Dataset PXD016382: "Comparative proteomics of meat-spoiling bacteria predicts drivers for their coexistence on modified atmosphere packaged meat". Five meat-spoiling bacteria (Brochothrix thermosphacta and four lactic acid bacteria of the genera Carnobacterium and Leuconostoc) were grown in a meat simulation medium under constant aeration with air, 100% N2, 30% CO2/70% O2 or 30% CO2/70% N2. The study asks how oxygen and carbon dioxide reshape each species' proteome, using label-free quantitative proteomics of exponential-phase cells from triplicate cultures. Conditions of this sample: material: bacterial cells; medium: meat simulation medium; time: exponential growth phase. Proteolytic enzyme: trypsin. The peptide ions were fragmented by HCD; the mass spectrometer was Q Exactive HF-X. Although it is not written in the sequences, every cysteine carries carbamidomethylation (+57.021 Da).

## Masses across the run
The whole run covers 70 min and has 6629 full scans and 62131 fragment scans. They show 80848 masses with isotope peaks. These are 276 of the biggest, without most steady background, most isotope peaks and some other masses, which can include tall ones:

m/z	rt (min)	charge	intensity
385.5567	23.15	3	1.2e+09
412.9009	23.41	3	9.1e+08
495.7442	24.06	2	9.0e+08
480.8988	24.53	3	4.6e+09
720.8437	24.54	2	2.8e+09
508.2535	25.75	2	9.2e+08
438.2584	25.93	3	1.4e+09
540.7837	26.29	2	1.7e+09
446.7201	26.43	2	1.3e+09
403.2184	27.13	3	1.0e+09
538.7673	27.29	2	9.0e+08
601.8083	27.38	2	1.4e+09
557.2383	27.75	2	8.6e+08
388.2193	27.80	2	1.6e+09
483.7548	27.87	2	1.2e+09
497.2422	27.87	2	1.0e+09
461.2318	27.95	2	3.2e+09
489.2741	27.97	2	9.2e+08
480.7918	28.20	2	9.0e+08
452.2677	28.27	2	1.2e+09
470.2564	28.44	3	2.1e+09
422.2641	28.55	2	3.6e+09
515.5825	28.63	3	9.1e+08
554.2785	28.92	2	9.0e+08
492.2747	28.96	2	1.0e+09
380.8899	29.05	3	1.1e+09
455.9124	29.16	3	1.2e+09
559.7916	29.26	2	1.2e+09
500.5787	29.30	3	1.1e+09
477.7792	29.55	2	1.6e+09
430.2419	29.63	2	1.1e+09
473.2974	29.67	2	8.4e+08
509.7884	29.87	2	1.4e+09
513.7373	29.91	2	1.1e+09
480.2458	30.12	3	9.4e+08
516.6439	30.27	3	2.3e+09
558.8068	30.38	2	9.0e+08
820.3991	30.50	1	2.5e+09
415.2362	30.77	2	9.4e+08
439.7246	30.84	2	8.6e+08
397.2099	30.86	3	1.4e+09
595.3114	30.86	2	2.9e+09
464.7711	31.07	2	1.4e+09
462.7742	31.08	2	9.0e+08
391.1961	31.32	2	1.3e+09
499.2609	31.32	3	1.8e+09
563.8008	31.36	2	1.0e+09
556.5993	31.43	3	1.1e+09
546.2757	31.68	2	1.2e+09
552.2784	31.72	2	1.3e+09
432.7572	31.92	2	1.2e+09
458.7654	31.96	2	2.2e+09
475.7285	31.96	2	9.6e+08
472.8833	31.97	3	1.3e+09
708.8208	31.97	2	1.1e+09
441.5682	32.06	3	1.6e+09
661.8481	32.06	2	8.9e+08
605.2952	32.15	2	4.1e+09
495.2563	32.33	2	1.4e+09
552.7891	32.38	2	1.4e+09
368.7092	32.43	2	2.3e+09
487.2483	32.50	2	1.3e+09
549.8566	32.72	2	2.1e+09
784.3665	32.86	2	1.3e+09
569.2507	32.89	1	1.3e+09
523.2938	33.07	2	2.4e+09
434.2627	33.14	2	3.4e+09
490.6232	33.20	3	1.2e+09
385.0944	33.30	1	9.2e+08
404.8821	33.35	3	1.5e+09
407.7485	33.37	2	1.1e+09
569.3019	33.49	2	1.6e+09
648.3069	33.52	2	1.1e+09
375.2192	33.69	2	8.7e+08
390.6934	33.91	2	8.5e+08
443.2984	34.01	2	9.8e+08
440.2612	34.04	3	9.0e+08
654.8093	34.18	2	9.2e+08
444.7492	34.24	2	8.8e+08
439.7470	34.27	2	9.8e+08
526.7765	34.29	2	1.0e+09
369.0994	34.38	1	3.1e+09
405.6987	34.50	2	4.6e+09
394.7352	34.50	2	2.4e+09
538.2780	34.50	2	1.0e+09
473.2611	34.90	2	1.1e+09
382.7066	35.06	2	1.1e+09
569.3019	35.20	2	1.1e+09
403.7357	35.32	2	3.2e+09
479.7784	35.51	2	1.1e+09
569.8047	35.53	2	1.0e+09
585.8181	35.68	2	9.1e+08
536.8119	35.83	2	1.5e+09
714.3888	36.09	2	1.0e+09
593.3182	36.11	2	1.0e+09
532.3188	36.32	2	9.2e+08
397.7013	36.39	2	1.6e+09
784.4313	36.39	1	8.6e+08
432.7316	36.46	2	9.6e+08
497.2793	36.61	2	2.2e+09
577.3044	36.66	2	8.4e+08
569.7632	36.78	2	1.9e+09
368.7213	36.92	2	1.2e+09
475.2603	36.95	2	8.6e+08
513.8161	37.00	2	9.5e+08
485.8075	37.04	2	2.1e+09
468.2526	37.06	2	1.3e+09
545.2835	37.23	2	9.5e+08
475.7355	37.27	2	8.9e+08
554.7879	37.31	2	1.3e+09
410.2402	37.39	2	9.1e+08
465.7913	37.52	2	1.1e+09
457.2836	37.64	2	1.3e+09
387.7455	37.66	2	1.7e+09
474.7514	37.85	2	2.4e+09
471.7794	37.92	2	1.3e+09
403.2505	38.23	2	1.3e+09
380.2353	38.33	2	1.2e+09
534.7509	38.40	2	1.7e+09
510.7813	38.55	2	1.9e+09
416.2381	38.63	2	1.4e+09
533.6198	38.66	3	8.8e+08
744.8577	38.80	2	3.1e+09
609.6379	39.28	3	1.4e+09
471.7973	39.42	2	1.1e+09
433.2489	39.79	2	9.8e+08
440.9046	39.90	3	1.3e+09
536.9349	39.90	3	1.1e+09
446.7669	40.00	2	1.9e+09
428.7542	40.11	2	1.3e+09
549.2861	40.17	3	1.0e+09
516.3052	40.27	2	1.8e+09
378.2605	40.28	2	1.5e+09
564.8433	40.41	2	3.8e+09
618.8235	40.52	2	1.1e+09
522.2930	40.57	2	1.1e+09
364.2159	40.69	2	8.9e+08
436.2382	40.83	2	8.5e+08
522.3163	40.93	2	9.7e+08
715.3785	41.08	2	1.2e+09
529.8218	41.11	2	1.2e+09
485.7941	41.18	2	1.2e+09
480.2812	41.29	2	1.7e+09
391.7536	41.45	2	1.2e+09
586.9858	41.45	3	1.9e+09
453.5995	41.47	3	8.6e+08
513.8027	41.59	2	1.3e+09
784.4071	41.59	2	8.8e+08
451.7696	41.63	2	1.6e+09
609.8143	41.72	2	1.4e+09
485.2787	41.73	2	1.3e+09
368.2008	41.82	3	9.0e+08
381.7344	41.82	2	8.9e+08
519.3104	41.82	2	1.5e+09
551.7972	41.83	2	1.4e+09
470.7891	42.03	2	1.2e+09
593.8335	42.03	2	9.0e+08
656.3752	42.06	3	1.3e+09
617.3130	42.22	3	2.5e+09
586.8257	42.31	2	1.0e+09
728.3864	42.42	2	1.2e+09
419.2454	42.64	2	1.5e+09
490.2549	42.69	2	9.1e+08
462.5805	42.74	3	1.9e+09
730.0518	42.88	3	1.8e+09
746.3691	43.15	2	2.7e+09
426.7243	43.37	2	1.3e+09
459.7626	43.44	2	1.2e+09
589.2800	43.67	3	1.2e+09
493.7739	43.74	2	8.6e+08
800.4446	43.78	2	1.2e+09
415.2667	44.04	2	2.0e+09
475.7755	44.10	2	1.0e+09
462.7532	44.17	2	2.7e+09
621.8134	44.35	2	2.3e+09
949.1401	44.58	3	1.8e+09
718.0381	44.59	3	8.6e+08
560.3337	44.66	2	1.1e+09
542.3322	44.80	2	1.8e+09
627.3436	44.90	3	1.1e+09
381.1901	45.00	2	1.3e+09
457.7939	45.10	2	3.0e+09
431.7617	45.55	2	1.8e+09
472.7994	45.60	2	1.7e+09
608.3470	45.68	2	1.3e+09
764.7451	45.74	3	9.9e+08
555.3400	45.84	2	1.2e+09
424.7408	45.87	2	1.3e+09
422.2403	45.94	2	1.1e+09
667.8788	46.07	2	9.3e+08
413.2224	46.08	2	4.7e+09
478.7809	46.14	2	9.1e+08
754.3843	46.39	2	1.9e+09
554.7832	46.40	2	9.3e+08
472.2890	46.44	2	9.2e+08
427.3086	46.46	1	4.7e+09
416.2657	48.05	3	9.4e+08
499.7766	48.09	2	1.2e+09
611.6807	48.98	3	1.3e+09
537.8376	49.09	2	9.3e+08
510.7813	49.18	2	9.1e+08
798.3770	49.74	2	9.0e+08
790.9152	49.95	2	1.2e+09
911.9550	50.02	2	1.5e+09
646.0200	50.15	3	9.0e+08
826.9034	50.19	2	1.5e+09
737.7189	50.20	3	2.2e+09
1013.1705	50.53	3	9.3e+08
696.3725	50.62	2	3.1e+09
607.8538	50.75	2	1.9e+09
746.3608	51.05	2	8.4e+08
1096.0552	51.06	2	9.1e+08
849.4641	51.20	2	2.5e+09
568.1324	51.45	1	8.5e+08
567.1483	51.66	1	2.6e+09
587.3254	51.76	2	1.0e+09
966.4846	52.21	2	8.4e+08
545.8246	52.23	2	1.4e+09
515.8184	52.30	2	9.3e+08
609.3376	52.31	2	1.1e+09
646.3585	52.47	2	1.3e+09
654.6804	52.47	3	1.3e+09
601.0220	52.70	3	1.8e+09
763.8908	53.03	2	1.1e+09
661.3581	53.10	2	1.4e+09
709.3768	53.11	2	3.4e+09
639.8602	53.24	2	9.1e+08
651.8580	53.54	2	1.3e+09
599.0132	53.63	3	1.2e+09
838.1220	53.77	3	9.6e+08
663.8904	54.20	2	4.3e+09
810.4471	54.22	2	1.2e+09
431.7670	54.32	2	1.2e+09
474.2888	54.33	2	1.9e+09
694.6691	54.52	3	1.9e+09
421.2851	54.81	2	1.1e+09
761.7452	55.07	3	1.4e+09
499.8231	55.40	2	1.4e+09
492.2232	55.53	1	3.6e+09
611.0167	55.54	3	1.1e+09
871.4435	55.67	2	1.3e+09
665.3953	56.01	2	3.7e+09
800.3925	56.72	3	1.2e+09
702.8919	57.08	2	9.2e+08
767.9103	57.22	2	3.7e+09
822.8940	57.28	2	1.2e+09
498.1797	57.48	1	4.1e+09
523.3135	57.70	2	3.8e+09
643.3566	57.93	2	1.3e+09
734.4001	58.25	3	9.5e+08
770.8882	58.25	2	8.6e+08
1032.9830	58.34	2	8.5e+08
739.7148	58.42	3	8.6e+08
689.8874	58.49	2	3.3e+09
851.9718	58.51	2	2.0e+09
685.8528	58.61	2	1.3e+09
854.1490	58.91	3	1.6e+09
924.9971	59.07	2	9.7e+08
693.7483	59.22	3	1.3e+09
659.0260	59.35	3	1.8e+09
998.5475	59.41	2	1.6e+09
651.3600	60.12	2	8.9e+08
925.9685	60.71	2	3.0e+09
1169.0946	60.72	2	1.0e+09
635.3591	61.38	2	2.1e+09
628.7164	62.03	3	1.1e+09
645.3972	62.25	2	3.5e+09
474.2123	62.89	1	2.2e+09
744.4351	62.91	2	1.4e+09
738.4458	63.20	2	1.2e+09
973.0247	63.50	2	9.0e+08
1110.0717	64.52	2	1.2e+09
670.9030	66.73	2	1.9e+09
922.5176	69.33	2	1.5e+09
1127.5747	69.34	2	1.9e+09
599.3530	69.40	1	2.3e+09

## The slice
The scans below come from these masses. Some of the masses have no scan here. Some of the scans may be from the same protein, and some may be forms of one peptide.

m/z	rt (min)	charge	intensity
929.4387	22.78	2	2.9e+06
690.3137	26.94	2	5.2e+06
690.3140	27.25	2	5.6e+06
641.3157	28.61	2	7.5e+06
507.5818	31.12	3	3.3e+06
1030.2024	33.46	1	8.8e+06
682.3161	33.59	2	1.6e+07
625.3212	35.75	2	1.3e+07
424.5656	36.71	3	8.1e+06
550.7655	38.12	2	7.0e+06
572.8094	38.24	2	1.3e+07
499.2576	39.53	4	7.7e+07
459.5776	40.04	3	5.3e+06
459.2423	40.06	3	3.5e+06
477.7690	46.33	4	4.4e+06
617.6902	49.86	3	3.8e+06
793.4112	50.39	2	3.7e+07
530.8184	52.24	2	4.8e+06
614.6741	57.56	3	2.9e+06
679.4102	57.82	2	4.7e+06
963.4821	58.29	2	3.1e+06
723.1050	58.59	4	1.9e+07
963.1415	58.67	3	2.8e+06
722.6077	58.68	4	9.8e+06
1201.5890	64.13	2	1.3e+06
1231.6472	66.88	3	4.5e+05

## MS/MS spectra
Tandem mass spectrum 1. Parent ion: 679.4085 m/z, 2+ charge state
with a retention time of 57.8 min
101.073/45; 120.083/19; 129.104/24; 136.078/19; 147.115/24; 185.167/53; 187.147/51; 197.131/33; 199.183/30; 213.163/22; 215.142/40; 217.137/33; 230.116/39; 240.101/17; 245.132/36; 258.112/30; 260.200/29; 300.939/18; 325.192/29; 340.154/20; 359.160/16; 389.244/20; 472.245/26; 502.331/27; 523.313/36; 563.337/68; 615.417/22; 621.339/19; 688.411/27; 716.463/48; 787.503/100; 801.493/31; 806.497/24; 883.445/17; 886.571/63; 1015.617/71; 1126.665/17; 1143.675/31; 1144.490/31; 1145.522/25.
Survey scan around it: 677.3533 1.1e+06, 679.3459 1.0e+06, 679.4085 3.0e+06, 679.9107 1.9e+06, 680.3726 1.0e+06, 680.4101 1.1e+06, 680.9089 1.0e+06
What each peak is: 147.12: y1, 260.20: y2, 389.24: y3, 502.33: y4, 615.42: y5, 716.46: y6, 787.50: y7, 886.57: y8, 1015.62: y9, 1143.68: y10, 215.14: b2, 472.25: b4, 129.10: y1-H2O, 563.34: y10-H2O++, 197.13: b2-H2O, 325.19: b3-H2O, 187.15: a2, 230.12: internal-TQ, 240.10: internal-QE-H2O, 258.11: internal-QE, 359.16: internal-TQE, 101.07: Q immonium
Peptide matches:
1. LTQEVATLLELK | 0.99

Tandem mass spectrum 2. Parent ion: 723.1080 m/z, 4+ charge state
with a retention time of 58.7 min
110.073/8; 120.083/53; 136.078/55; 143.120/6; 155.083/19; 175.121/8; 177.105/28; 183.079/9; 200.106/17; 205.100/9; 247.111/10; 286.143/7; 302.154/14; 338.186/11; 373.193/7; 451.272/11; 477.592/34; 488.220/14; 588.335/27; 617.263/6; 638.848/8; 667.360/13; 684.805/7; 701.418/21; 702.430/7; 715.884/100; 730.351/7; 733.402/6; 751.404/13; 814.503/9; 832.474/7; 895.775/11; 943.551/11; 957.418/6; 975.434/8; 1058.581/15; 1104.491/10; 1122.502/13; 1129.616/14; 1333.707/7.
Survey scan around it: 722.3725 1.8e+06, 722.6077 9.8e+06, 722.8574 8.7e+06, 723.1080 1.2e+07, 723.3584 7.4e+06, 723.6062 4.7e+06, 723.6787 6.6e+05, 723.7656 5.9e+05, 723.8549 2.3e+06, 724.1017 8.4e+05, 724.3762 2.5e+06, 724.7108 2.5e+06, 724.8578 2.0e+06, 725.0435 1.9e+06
What each peak is: 175.12: y1, 338.19: y2, 451.27: y3, 588.34: y4, 701.42: y5, 814.50: y6, 943.55: y7, 1058.58: y8, 1129.62: y9, 638.85: y10++, 1333.71: y11, 667.36: y11++, 715.88: y12++, 477.59: y12+++, 751.40: y13++, 200.11: b2, 975.43: b9, 488.22: b9++, 1122.50: b10, 183.08: b2-NH3, 957.42: b9-H2O, 1104.49: b10-H2O, 684.81: b12-H2O++, 155.08: internal-PG, 177.11: internal-GF-CO, 205.10: internal-GF, 302.15: internal-PGF, 373.19: internal-APGF, 617.26: internal-PGFADE, 110.07: H immonium, 120.08: F immonium, 136.08: Y immonium
Peptide matches:
1. AQSFSHETSFYTAPGFADEIIHLYR picked at isotope +2 | 0.99

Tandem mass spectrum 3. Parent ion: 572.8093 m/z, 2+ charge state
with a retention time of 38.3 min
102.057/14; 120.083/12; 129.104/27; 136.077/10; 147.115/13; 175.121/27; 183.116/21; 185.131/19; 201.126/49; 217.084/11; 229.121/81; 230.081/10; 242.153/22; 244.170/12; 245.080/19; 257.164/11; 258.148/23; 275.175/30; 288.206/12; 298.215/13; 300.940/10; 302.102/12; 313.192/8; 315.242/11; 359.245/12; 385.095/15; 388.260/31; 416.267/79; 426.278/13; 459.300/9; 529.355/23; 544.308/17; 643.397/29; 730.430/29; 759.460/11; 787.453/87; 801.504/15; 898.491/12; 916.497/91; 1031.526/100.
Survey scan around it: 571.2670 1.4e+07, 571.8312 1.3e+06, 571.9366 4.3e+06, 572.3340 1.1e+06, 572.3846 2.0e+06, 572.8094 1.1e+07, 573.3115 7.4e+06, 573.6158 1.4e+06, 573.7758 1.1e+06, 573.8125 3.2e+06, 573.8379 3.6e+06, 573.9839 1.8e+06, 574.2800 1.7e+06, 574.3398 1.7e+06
What each peak is: 175.12: y1, 288.21: y2, 359.25: y3, 416.27: y4, 529.36: y5, 643.40: y6, 730.43: y7, 787.45: y8, 916.50: y9, 1031.53: y10, 229.12: b2, 898.49: y9-H2O, 201.13: a2, 185.13: internal-AI, 217.08: internal-DE-CO, 242.15: internal-LGA, 245.08: internal-DE, 302.10: internal-DEG, 102.06: E immonium
Peptide matches:
1. IDEGSNLGAIR | 0.99

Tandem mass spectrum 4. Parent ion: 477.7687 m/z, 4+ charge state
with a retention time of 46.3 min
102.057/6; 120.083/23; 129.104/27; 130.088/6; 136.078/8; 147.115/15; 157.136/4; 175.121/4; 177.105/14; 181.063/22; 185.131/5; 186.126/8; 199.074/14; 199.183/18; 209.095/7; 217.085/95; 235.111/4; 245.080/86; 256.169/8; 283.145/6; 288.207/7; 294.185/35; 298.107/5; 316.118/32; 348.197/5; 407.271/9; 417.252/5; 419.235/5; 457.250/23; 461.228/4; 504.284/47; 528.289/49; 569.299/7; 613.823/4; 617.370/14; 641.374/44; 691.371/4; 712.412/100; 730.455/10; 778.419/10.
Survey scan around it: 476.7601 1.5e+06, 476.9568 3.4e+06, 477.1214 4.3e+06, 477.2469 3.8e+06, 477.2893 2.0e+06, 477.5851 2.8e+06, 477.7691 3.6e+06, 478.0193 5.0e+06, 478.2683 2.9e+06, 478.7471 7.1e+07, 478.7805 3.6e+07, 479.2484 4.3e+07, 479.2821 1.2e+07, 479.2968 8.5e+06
What each peak is: 147.12: y1, 569.30: y9++, 691.37: y11++, 130.09: y1-NH3, 461.23: y7-H2O++, 199.18: a2, 120.08: F immonium, 136.08: Y immonium
Peptide matches:
1. LLDGKPFVVEHSYYIK | 0.60

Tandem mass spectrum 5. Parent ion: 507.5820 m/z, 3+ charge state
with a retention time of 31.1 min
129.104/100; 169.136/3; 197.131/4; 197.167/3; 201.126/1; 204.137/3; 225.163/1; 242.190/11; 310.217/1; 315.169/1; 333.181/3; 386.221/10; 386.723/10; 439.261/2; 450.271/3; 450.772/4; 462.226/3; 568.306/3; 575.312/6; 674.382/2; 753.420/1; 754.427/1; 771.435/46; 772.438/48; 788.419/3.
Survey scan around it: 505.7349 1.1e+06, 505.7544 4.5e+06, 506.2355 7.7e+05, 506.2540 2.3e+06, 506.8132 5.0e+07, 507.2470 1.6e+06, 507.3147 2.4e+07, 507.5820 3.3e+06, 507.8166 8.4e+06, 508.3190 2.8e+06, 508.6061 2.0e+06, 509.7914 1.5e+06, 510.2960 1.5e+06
What each peak is: 788.42: y7, 201.13: a2
Peptide matches:
1. IDGTDTEPMDAAKR picked at isotope +1 | 0.45

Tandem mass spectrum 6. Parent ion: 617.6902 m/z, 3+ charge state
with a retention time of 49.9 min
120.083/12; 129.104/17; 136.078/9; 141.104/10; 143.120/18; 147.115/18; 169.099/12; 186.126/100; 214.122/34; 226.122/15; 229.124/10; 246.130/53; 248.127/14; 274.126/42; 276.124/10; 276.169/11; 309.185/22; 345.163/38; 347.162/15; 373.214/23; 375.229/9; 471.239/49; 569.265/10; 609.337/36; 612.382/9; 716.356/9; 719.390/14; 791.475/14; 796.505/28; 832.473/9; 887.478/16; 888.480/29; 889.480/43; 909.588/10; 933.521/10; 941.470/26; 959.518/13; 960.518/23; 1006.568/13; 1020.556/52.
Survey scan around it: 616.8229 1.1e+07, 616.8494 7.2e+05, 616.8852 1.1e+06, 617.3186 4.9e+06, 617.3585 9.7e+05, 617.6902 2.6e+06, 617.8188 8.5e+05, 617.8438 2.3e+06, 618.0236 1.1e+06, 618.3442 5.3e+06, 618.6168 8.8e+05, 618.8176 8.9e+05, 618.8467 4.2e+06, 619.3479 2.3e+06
What each peak is: none
Peptide matches: no reliable match

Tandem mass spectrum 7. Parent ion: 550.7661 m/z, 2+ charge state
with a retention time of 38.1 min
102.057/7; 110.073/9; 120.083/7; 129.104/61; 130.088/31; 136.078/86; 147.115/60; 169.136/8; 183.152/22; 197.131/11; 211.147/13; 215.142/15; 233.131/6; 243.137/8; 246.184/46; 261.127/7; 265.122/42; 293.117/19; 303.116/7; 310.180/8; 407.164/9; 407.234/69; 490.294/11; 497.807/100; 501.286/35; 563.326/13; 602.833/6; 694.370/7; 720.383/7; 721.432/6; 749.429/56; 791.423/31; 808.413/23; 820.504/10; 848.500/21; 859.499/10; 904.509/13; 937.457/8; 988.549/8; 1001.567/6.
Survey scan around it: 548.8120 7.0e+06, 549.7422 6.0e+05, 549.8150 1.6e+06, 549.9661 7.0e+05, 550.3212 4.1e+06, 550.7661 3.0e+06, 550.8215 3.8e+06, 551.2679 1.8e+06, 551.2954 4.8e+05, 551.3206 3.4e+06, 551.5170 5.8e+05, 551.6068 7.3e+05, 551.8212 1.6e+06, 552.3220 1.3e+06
What each peak is: 147.12: y1, 310.18: y2, 407.23: y3, 563.33: y5, 694.37: y6, 808.41: y7, 937.46: y8, 293.12: b2, 407.16: b3, 129.10: y1-H2O, 130.09: y1-NH3, 265.12: a2, 233.13: internal-PY-CO, 261.13: internal-PY, 303.12: internal-NMG, 102.06: E immonium, 136.08: Y immonium
Peptide matches:
1. YENMGVPYK | 0.99
Looks chimeric with: VPIATETIEK, 2+, precursor 550.82. Ions: 197.13: b2, 490.29: y4, 720.38: y6, 791.42: y7, 904.51: y8, 1001.57: y9

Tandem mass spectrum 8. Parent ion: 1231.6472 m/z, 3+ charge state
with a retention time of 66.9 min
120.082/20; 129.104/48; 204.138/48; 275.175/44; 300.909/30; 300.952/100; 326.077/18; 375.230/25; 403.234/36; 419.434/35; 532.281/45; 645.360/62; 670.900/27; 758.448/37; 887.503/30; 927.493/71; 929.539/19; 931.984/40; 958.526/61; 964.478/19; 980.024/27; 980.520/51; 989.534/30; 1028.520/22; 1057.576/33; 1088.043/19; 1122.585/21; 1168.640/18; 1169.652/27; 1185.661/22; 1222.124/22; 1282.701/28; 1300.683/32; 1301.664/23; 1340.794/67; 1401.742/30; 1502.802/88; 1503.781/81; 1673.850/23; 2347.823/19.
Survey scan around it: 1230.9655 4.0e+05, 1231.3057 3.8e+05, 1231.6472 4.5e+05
What each peak is: 204.14: y2, 275.18: y3, 403.23: y4, 532.28: y5, 645.36: y6, 758.45: y7, 887.50: y8, 958.53: y9, 1057.58: y10, 1185.66: y11, 1300.68: y12, 1401.74: y13, 1502.80: y14, 1088.04: y21++, 927.49: b8, 1168.64: b10, 1282.70: b11, 129.10: y1-H2O, 120.08: F immonium, 1169.65: b10 M+1
Peptide matches:
1. KSPQLEMIQLNSFGCGLDAVTTDQVAEILEQAGK picked at isotope +2 | 0.90

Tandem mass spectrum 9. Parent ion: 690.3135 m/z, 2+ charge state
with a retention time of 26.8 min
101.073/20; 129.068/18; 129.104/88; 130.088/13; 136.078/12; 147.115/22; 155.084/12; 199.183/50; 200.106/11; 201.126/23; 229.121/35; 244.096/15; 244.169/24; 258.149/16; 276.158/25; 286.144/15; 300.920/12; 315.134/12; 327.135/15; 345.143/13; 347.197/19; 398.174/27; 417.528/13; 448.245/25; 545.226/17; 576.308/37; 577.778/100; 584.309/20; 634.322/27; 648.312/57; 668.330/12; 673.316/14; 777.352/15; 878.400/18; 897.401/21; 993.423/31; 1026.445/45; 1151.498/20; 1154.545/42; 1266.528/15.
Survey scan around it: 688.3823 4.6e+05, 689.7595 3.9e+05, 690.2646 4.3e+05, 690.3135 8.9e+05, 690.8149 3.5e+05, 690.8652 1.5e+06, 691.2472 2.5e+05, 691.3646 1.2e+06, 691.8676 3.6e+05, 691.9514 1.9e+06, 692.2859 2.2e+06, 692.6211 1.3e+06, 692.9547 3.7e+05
What each peak is: 147.12: y1, 648.31: y6, 777.35: y7, 878.40: y8, 993.42: y9, 1151.50: y11, 1266.53: y12, 229.12: b2, 286.14: b3, 129.10: y1-H2O, 130.09: y1-NH3, 584.31: y6-CH4SO, 201.13: a2, 258.15: a3
Peptide matches:
1. IDGTDTEPM[+15.9949]DAAK | 0.99

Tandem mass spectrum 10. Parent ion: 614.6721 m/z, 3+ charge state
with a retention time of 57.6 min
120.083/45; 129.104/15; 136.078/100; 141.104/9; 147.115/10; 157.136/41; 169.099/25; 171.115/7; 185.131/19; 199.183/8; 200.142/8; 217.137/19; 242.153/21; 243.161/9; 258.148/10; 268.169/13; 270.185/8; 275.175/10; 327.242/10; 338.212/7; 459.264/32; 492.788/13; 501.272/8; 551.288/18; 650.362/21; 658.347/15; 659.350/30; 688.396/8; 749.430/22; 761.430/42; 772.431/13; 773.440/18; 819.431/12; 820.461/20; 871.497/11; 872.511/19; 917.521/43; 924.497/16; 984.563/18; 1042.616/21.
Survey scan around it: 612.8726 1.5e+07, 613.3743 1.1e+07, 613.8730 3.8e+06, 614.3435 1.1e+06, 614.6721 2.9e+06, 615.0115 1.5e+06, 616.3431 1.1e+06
What each peak is: 147.12: y1, 275.18: y2, 551.29: y4, 650.36: y5, 749.43: y6, 820.46: y7, 917.52: y8, 459.26: y8++, 501.27: b5, 761.43: b7, 924.50: b8, 129.10: y1-H2O, 258.15: y2-NH3, 141.10: internal-PA-CO, 157.14: internal-AI-CO, 169.10: internal-PA, 171.12: internal-AV, 185.13: internal-AI, 268.17: internal-PAV, 270.19: internal-AVV, 120.08: F immonium, 136.08: Y immonium
Peptide matches:
1. KDVSAIFYPAVVFEQK picked at isotope +1 | 0.99

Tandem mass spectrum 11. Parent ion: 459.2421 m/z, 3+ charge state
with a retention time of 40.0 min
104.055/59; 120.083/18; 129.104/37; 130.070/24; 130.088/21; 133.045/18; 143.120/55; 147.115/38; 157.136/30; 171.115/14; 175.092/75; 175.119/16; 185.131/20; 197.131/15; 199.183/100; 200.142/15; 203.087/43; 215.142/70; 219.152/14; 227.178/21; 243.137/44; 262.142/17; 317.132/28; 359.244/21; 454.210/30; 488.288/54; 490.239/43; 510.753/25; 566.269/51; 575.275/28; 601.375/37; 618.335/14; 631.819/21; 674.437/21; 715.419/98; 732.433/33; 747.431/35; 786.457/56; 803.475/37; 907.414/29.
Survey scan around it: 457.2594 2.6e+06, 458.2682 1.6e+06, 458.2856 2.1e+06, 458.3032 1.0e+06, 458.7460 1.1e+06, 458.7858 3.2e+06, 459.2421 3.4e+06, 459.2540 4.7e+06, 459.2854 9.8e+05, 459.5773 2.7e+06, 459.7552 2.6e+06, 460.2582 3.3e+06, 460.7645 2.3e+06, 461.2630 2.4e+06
What each peak is: 147.12: y1, 262.14: y2, 490.24: y4, 618.34: y5, 907.41: y7, 454.21: y7++, 510.75: y8++, 575.28: y9++, 631.82: y10++, 227.18: b2, 129.10: y1-H2O, 130.09: y1-NH3, 566.27: y9-H2O++, 199.18: a2, 104.06: M immonium, 133.05: C(cam) immonium
Peptide matches:
1. LIELCEKPMDK | 0.99
Looks chimeric with: MANIELAR, 2+, precursor 459.25. Ions: 175.12: y1, 203.09: b2, 317.13: b3, 359.24: y3, 488.29: y4, 601.38: y5, 715.42: y6, 786.46: y7

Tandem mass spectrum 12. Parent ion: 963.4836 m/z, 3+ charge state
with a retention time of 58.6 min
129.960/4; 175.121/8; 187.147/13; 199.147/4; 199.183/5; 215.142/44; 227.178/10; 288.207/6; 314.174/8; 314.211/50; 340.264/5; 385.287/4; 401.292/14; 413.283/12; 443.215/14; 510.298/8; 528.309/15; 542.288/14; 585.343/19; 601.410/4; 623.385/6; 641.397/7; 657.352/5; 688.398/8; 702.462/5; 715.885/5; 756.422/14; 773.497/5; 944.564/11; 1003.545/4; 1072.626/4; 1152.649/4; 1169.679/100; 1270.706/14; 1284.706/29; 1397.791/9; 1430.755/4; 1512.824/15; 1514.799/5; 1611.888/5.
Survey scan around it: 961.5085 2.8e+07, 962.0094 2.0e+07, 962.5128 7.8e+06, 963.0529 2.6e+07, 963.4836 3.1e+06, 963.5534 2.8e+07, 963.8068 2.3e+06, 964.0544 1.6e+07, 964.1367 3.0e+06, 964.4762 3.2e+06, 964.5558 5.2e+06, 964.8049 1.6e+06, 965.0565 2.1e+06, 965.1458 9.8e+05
What each peak is: 175.12: y1, 1430.76: y12, 715.89: y12++
Peptide matches:
1. AQSFSHETSFYTAPGFADEIIHLYR picked at isotope +1 | 0.25

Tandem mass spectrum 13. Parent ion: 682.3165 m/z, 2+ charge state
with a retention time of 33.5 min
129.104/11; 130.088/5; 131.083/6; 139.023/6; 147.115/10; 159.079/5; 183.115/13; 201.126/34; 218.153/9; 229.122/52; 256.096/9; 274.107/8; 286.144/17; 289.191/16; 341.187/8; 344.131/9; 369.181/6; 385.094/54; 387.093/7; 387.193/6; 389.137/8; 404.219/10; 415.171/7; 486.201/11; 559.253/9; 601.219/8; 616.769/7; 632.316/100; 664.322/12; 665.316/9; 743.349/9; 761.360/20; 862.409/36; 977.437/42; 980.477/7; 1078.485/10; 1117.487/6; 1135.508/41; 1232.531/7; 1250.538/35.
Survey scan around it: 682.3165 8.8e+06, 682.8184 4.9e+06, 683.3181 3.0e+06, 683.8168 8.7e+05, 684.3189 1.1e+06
Relative to scan 9, this peptide measures about 15.99 Da lighter. Shared peaks include scan 9's b2, b3 and y1. Moved by the same mass: scan 9's y6 to 632.32, y7 to 761.36, y8 to 862.41, y9 to 977.44, y11 to 1135.51.
What each peak is: 147.12: y1, 218.15: y2, 289.19: y3, 404.22: y4, 632.32: y6, 761.36: y7, 862.41: y8, 977.44: y9, 1078.49: y10, 1135.51: y11, 1250.54: y12, 229.12: b2, 286.14: b3, 387.19: b4, 129.10: y1-H2O, 130.09: y1-NH3, 743.35: y7-H2O, 559.25: y11-H2O++, 1232.53: y12-H2O, 616.77: y12-H2O++, 369.18: b4-H2O, 201.13: a2, 131.08: internal-GT-CO, 159.08: internal-GT, 256.10: internal-DGT-H2O, 274.11: internal-DGT, 344.13: internal-PMD, 389.14: internal-DGTD, 415.17: internal-PMDA
Peptide matches:
1. IDGTDTEPMDAAK | 0.99

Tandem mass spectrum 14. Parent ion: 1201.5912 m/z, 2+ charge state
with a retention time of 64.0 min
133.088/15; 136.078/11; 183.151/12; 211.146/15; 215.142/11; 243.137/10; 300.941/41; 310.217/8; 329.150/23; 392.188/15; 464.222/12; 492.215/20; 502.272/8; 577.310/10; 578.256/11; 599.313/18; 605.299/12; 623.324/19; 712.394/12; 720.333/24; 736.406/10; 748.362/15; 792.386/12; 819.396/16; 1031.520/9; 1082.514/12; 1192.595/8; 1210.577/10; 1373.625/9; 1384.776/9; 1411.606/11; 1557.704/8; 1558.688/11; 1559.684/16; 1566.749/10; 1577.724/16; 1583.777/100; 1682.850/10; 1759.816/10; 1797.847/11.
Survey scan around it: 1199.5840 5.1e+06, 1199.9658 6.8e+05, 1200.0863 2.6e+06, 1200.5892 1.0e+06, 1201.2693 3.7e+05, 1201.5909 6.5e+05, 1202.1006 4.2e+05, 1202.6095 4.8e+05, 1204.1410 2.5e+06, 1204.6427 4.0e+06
What each peak is: none
Peptide matches: no peptide assigned

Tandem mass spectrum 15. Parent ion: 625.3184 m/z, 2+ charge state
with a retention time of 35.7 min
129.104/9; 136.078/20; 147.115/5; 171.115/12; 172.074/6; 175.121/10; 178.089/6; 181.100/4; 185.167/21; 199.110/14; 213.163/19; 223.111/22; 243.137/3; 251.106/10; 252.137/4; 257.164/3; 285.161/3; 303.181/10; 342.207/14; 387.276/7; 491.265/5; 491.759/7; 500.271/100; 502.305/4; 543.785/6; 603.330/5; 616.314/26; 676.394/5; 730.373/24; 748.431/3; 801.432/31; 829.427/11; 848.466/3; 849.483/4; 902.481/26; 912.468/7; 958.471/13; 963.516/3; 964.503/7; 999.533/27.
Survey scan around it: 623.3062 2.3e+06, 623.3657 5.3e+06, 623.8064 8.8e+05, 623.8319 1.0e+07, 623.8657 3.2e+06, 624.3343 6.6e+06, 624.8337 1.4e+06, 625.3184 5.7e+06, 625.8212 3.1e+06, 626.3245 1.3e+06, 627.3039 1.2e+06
What each peak is: 175.12: y1, 387.28: y3, 502.31: y4, 801.43: y7, 902.48: y8, 999.53: y9, 500.27: y9++, 543.79: y10++, 251.11: b2, 257.16: y2-NH3, 491.27: y9-H2O++, 491.76: y9-NH3++, 223.11: a2, 616.31: prec-H2O++, 171.12: internal-PT-CO, 181.10: internal-PT-H2O, 185.17: internal-LV-CO, 199.11: internal-PT, 213.16: internal-LV, 136.08: Y immonium
Peptide matches:
1. YSPTANNDLVR | 0.99

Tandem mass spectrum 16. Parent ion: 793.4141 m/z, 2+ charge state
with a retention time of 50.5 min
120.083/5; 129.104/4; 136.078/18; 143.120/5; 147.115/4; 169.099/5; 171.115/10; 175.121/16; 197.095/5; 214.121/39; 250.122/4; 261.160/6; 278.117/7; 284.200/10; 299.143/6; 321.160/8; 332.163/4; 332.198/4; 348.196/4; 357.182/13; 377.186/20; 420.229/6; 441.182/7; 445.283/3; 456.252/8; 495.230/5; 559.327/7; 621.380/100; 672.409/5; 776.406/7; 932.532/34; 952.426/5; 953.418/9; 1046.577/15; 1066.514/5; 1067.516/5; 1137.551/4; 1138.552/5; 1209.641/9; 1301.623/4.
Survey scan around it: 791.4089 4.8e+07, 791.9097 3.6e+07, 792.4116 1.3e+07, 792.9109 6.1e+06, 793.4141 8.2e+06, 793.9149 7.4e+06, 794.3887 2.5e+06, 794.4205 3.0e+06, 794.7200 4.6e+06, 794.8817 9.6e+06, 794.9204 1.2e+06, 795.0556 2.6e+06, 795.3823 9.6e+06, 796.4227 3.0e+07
What each peak is: 147.12: y1, 261.16: y2, 332.20: y3, 445.28: y4, 559.33: y5, 672.41: y6, 932.53: y8, 1046.58: y9, 1209.64: y10, 214.12: b2, 377.19: b3, 129.10: y1-H2O, 197.10: b2-NH3, 441.18: internal-NYY, 136.08: Y immonium
Peptide matches:
1. VNYYNPYLNLANK | 0.99

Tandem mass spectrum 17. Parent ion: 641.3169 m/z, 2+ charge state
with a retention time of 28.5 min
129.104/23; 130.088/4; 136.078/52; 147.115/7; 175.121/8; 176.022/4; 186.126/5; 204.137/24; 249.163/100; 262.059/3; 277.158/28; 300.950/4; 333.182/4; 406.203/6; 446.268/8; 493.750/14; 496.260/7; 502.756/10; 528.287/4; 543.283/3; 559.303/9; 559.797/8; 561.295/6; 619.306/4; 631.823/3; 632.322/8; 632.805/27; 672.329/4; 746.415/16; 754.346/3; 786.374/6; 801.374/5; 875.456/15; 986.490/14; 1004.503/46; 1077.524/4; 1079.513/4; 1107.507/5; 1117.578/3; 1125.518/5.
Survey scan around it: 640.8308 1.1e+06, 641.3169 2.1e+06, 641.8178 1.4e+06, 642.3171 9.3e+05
What each peak is: 175.12: y1, 496.26: y4, 754.35: y6, 1125.52: y9, 528.29: b4, 786.37: b6, 1107.51: b9, 1079.51: a9, 632.32: prec-H2O++, 632.81: prec-NH3++, 136.08: Y immonium
Peptide matches:
1. RELEEETGYR | 0.90

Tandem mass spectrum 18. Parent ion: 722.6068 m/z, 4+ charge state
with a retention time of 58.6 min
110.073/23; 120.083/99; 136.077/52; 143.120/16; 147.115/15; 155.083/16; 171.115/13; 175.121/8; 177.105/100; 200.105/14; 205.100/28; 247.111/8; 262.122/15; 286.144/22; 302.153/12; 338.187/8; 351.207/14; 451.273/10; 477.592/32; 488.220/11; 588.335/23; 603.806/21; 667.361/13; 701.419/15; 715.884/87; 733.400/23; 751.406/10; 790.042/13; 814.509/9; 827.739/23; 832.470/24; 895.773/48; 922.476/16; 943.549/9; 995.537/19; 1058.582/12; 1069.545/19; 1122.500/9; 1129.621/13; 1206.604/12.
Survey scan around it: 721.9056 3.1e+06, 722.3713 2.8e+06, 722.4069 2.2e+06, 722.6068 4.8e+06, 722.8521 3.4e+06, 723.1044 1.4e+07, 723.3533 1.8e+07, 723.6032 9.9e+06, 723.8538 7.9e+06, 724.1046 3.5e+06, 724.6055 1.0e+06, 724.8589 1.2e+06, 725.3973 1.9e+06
What each peak is: 175.12: y1, 338.19: y2, 451.27: y3, 588.34: y4, 701.42: y5, 814.51: y6, 943.55: y7, 1058.58: y8, 1129.62: y9, 667.36: y11++, 715.88: y12++, 477.59: y12+++, 751.41: y13++, 200.11: b2, 488.22: b9++, 1122.50: b10, 155.08: internal-PG, 177.11: internal-GF-CO, 205.10: internal-GF, 302.15: internal-PGF, 110.07: H immonium, 120.08: F immonium, 136.08: Y immonium
Peptide matches:
1. AQSFSHETSFYTAPGFADEIIHLYR | 0.99
Looks chimeric with: GLDYYVAMEAALK, 2+, precursor 722.37. Ions: 147.12: y1, 171.12: b2, 286.14: b3, 733.40: y7, 832.47: y8, 995.54: y9

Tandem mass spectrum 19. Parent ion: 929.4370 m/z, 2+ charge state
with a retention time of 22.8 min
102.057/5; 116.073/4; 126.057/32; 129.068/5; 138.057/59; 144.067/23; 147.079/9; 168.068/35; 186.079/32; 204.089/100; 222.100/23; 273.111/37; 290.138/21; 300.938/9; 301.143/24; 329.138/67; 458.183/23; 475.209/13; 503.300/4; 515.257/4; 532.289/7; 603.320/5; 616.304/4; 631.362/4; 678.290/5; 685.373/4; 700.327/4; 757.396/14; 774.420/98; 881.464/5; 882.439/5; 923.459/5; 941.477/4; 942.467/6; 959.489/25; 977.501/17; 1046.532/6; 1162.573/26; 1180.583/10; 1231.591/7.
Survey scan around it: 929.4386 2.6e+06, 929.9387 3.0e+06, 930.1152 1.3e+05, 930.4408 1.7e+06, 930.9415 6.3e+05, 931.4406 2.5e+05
What each peak is: none
Peptide matches: unknown

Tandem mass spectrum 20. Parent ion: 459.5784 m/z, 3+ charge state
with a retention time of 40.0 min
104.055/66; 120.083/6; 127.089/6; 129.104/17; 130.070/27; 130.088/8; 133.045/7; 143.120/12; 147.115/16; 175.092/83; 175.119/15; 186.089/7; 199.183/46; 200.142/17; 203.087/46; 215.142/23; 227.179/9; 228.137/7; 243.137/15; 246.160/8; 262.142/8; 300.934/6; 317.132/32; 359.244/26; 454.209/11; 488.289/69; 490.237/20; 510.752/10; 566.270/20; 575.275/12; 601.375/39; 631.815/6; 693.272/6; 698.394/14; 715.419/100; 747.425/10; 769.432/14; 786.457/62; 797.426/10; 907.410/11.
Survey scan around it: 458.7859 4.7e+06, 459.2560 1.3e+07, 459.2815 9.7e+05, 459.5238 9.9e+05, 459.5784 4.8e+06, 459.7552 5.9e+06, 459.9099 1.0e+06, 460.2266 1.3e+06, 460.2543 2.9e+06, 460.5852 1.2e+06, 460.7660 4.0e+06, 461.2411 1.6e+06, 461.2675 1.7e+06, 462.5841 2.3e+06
What each peak is: 147.12: y1, 262.14: y2, 490.24: y4, 907.41: y7, 454.21: y7++, 510.75: y8++, 575.28: y9++, 631.82: y10++, 227.18: b2, 129.10: y1-H2O, 130.09: y1-NH3, 566.27: y9-H2O++, 199.18: a2, 104.06: M immonium, 133.05: C(cam) immonium
Peptide matches:
1. LIELCEKPMDK picked at isotope +1 | 0.99

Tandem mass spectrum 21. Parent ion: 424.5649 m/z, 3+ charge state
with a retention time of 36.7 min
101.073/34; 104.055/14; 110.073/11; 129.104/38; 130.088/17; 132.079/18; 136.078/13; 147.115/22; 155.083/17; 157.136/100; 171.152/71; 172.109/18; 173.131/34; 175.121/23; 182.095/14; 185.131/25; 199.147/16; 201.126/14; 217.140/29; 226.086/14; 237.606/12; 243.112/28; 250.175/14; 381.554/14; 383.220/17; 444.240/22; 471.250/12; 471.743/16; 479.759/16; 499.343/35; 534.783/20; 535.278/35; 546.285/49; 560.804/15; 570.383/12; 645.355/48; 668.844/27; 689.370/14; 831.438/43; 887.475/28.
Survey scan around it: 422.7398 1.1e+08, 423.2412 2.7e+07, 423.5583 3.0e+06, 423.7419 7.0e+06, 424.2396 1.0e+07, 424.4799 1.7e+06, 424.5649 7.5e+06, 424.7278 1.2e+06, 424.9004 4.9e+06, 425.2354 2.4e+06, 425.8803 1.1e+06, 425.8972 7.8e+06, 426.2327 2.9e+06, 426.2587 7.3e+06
What each peak is: 175.12: y1, 383.22: y3, 546.29: y4, 645.36: y5, 831.44: y6, 199.15: b2, 471.74: y7-NH3++, 171.15: a2, 101.07: Q immonium, 110.07: H immonium, 136.08: Y immonium
Peptide matches:
1. VVNQWVYHAR | 0.99

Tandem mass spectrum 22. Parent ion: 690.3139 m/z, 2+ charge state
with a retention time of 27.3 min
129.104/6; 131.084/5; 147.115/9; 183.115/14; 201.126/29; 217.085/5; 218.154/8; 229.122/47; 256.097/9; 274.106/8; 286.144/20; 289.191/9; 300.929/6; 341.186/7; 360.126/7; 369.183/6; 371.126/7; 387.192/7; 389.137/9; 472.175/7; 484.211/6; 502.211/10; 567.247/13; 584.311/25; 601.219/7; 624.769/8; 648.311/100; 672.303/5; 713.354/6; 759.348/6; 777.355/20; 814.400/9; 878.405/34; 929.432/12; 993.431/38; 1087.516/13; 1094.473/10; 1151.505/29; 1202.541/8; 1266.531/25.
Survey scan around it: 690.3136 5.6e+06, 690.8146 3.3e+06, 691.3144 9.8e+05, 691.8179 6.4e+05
The same precursor as scan 9 and at about the same time. The peaks in common include that scan's b3, y1, y6, y7, y8, y9, y11 and y12.
What each peak is: 147.12: y1, 218.15: y2, 289.19: y3, 648.31: y6, 777.36: y7, 878.41: y8, 993.43: y9, 1094.47: y10, 1151.51: y11, 1266.53: y12, 229.12: b2, 286.14: b3, 387.19: b4, 129.10: y1-H2O, 584.31: y6-CH4SO, 713.35: y7-CH4SO, 759.35: y7-H2O, 814.40: y8-CH4SO, 929.43: y9-CH4SO, 567.25: y11-H2O++, 1202.54: y12-CH4SO, 624.77: y12-H2O++, 369.18: b4-H2O, 484.21: b5-H2O, 201.13: a2, 217.09: internal-TD, 256.10: internal-DGT-H2O, 274.11: internal-DGT, 360.13: internal-PM[+15.9949]D, 389.14: internal-DGTD
Peptide matches:
1. IDGTDTEPM[+15.9949]DAAK | 0.99

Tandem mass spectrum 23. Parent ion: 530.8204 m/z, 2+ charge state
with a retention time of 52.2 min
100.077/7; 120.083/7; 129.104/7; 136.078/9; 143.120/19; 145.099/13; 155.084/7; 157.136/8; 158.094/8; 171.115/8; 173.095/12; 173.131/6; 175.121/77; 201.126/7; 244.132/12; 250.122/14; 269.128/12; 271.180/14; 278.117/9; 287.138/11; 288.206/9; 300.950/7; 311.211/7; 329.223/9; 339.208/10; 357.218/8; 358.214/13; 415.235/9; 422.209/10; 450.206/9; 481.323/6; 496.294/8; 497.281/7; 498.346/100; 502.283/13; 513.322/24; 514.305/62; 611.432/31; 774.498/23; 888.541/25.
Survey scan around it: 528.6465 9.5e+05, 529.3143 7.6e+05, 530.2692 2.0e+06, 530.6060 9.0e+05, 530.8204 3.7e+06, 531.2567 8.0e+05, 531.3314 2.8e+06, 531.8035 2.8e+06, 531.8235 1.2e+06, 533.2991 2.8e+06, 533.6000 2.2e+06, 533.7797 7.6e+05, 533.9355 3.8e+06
What each peak is: 175.12: y1, 288.21: y2, 498.35: y4, 611.43: y5, 774.50: y6, 888.54: y7, 173.10: b2, 287.14: b3, 450.21: b4, 158.09: y1-NH3, 271.18: y2-NH3, 481.32: y4-NH3, 155.08: b2-H2O, 269.13: b3-H2O, 145.10: a2, 422.21: a4, 250.12: internal-NY-CO, 278.12: internal-NY, 136.08: Y immonium
Peptide matches:
1. ATNYIPLLR | 0.99

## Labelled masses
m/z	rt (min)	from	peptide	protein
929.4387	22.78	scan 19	not assigned	-
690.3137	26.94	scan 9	IDGTDTEPM[+15.9949]DAAK	NUDIX hydrolase (A0AAW9KAM7)
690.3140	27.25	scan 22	IDGTDTEPM[+15.9949]DAAK	NUDIX hydrolase (A0AAW9KAM7)
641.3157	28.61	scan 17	RELEEETGYR	NUDIX hydrolase (A0AAW9KAM7)
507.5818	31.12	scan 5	IDGTDTEPMDAAKR picked at isotope +1 (only a guess)	NUDIX hydrolase (A0AAW9KAM7), if the peptide is right
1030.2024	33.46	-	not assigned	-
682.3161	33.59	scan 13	IDGTDTEPMDAAK	NUDIX hydrolase (A0AAW9KAM7)
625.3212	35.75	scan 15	YSPTANNDLVR	Acyl-CoA dehydratase activase-related protein (A0AAW9JT65)
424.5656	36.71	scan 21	VVNQWVYHAR	Acyl-CoA dehydratase activase-related protein (A0AAW9JT65)
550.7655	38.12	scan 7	YENMGVPYK	Acyl-CoA dehydratase activase-related protein (A0AAW9JT65)
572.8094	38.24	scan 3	IDEGSNLGAIR	Acyl-CoA dehydratase activase-related protein (A0AAW9JT65)
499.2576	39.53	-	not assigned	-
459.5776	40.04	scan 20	LIELCEKPMDK picked at isotope +1	Acyl-CoA dehydratase activase-related protein (A0AAW9JT65)
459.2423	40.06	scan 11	LIELCEKPMDK	Acyl-CoA dehydratase activase-related protein (A0AAW9JT65)
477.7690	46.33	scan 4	LLDGKPFVVEHSYYIK (uncertain)	GntR family transcriptional regulator (A0AAW9JZL8), if the peptide is right
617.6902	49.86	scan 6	not assigned	-
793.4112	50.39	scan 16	VNYYNPYLNLANK	Acyl-CoA dehydratase activase-related protein (A0AAW9JT65)
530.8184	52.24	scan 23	ATNYIPLLR	Acyl-CoA dehydratase activase-related protein (A0AAW9JT65)
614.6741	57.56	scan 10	KDVSAIFYPAVVFEQK picked at isotope +1	Acyl-CoA dehydratase activase-related protein (A0AAW9JT65)
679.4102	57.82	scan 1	LTQEVATLLELK	GntR family transcriptional regulator (A0AAW9JZL8)
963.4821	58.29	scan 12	AQSFSHETSFYTAPGFADEIIHLYR picked at isotope +1 (only a guess)	NUDIX hydrolase (A0AAW9KAM7), if the peptide is right
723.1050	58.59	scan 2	AQSFSHETSFYTAPGFADEIIHLYR picked at isotope +2	NUDIX hydrolase (A0AAW9KAM7)
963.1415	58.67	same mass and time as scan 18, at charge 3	AQSFSHETSFYTAPGFADEIIHLYR	NUDIX hydrolase (A0AAW9KAM7)
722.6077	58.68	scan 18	AQSFSHETSFYTAPGFADEIIHLYR	NUDIX hydrolase (A0AAW9KAM7)
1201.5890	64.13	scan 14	not assigned	-
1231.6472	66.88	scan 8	KSPQLEMIQLNSFGCGLDAVTTDQVAEILEQAGK picked at isotope +2	Acyl-CoA dehydratase activase-related protein (A0AAW9JT65)

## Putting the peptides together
- Scans 2, 9, 13, 17, 18 and 22: 3 peptides of NUDIX hydrolase (RAK27_16030, A0AAW9KAM7). These scans cover residues 78-125 of its 187 residues. Scans 5 and 12 may belong here too.
- Scans 3, 7, 8, 10, 11, 15, 16, 20, 21 and 23: 9 peptides of Acyl-CoA dehydratase activase-related protein (RAK27_08975, A0AAW9JT65). These scans cover residues 740-755, 788-800, 903-912, 922-955, 962-972, 1101-1109, 1232-1242, 1271-1279 and 1290-1300 of its 1426 residues.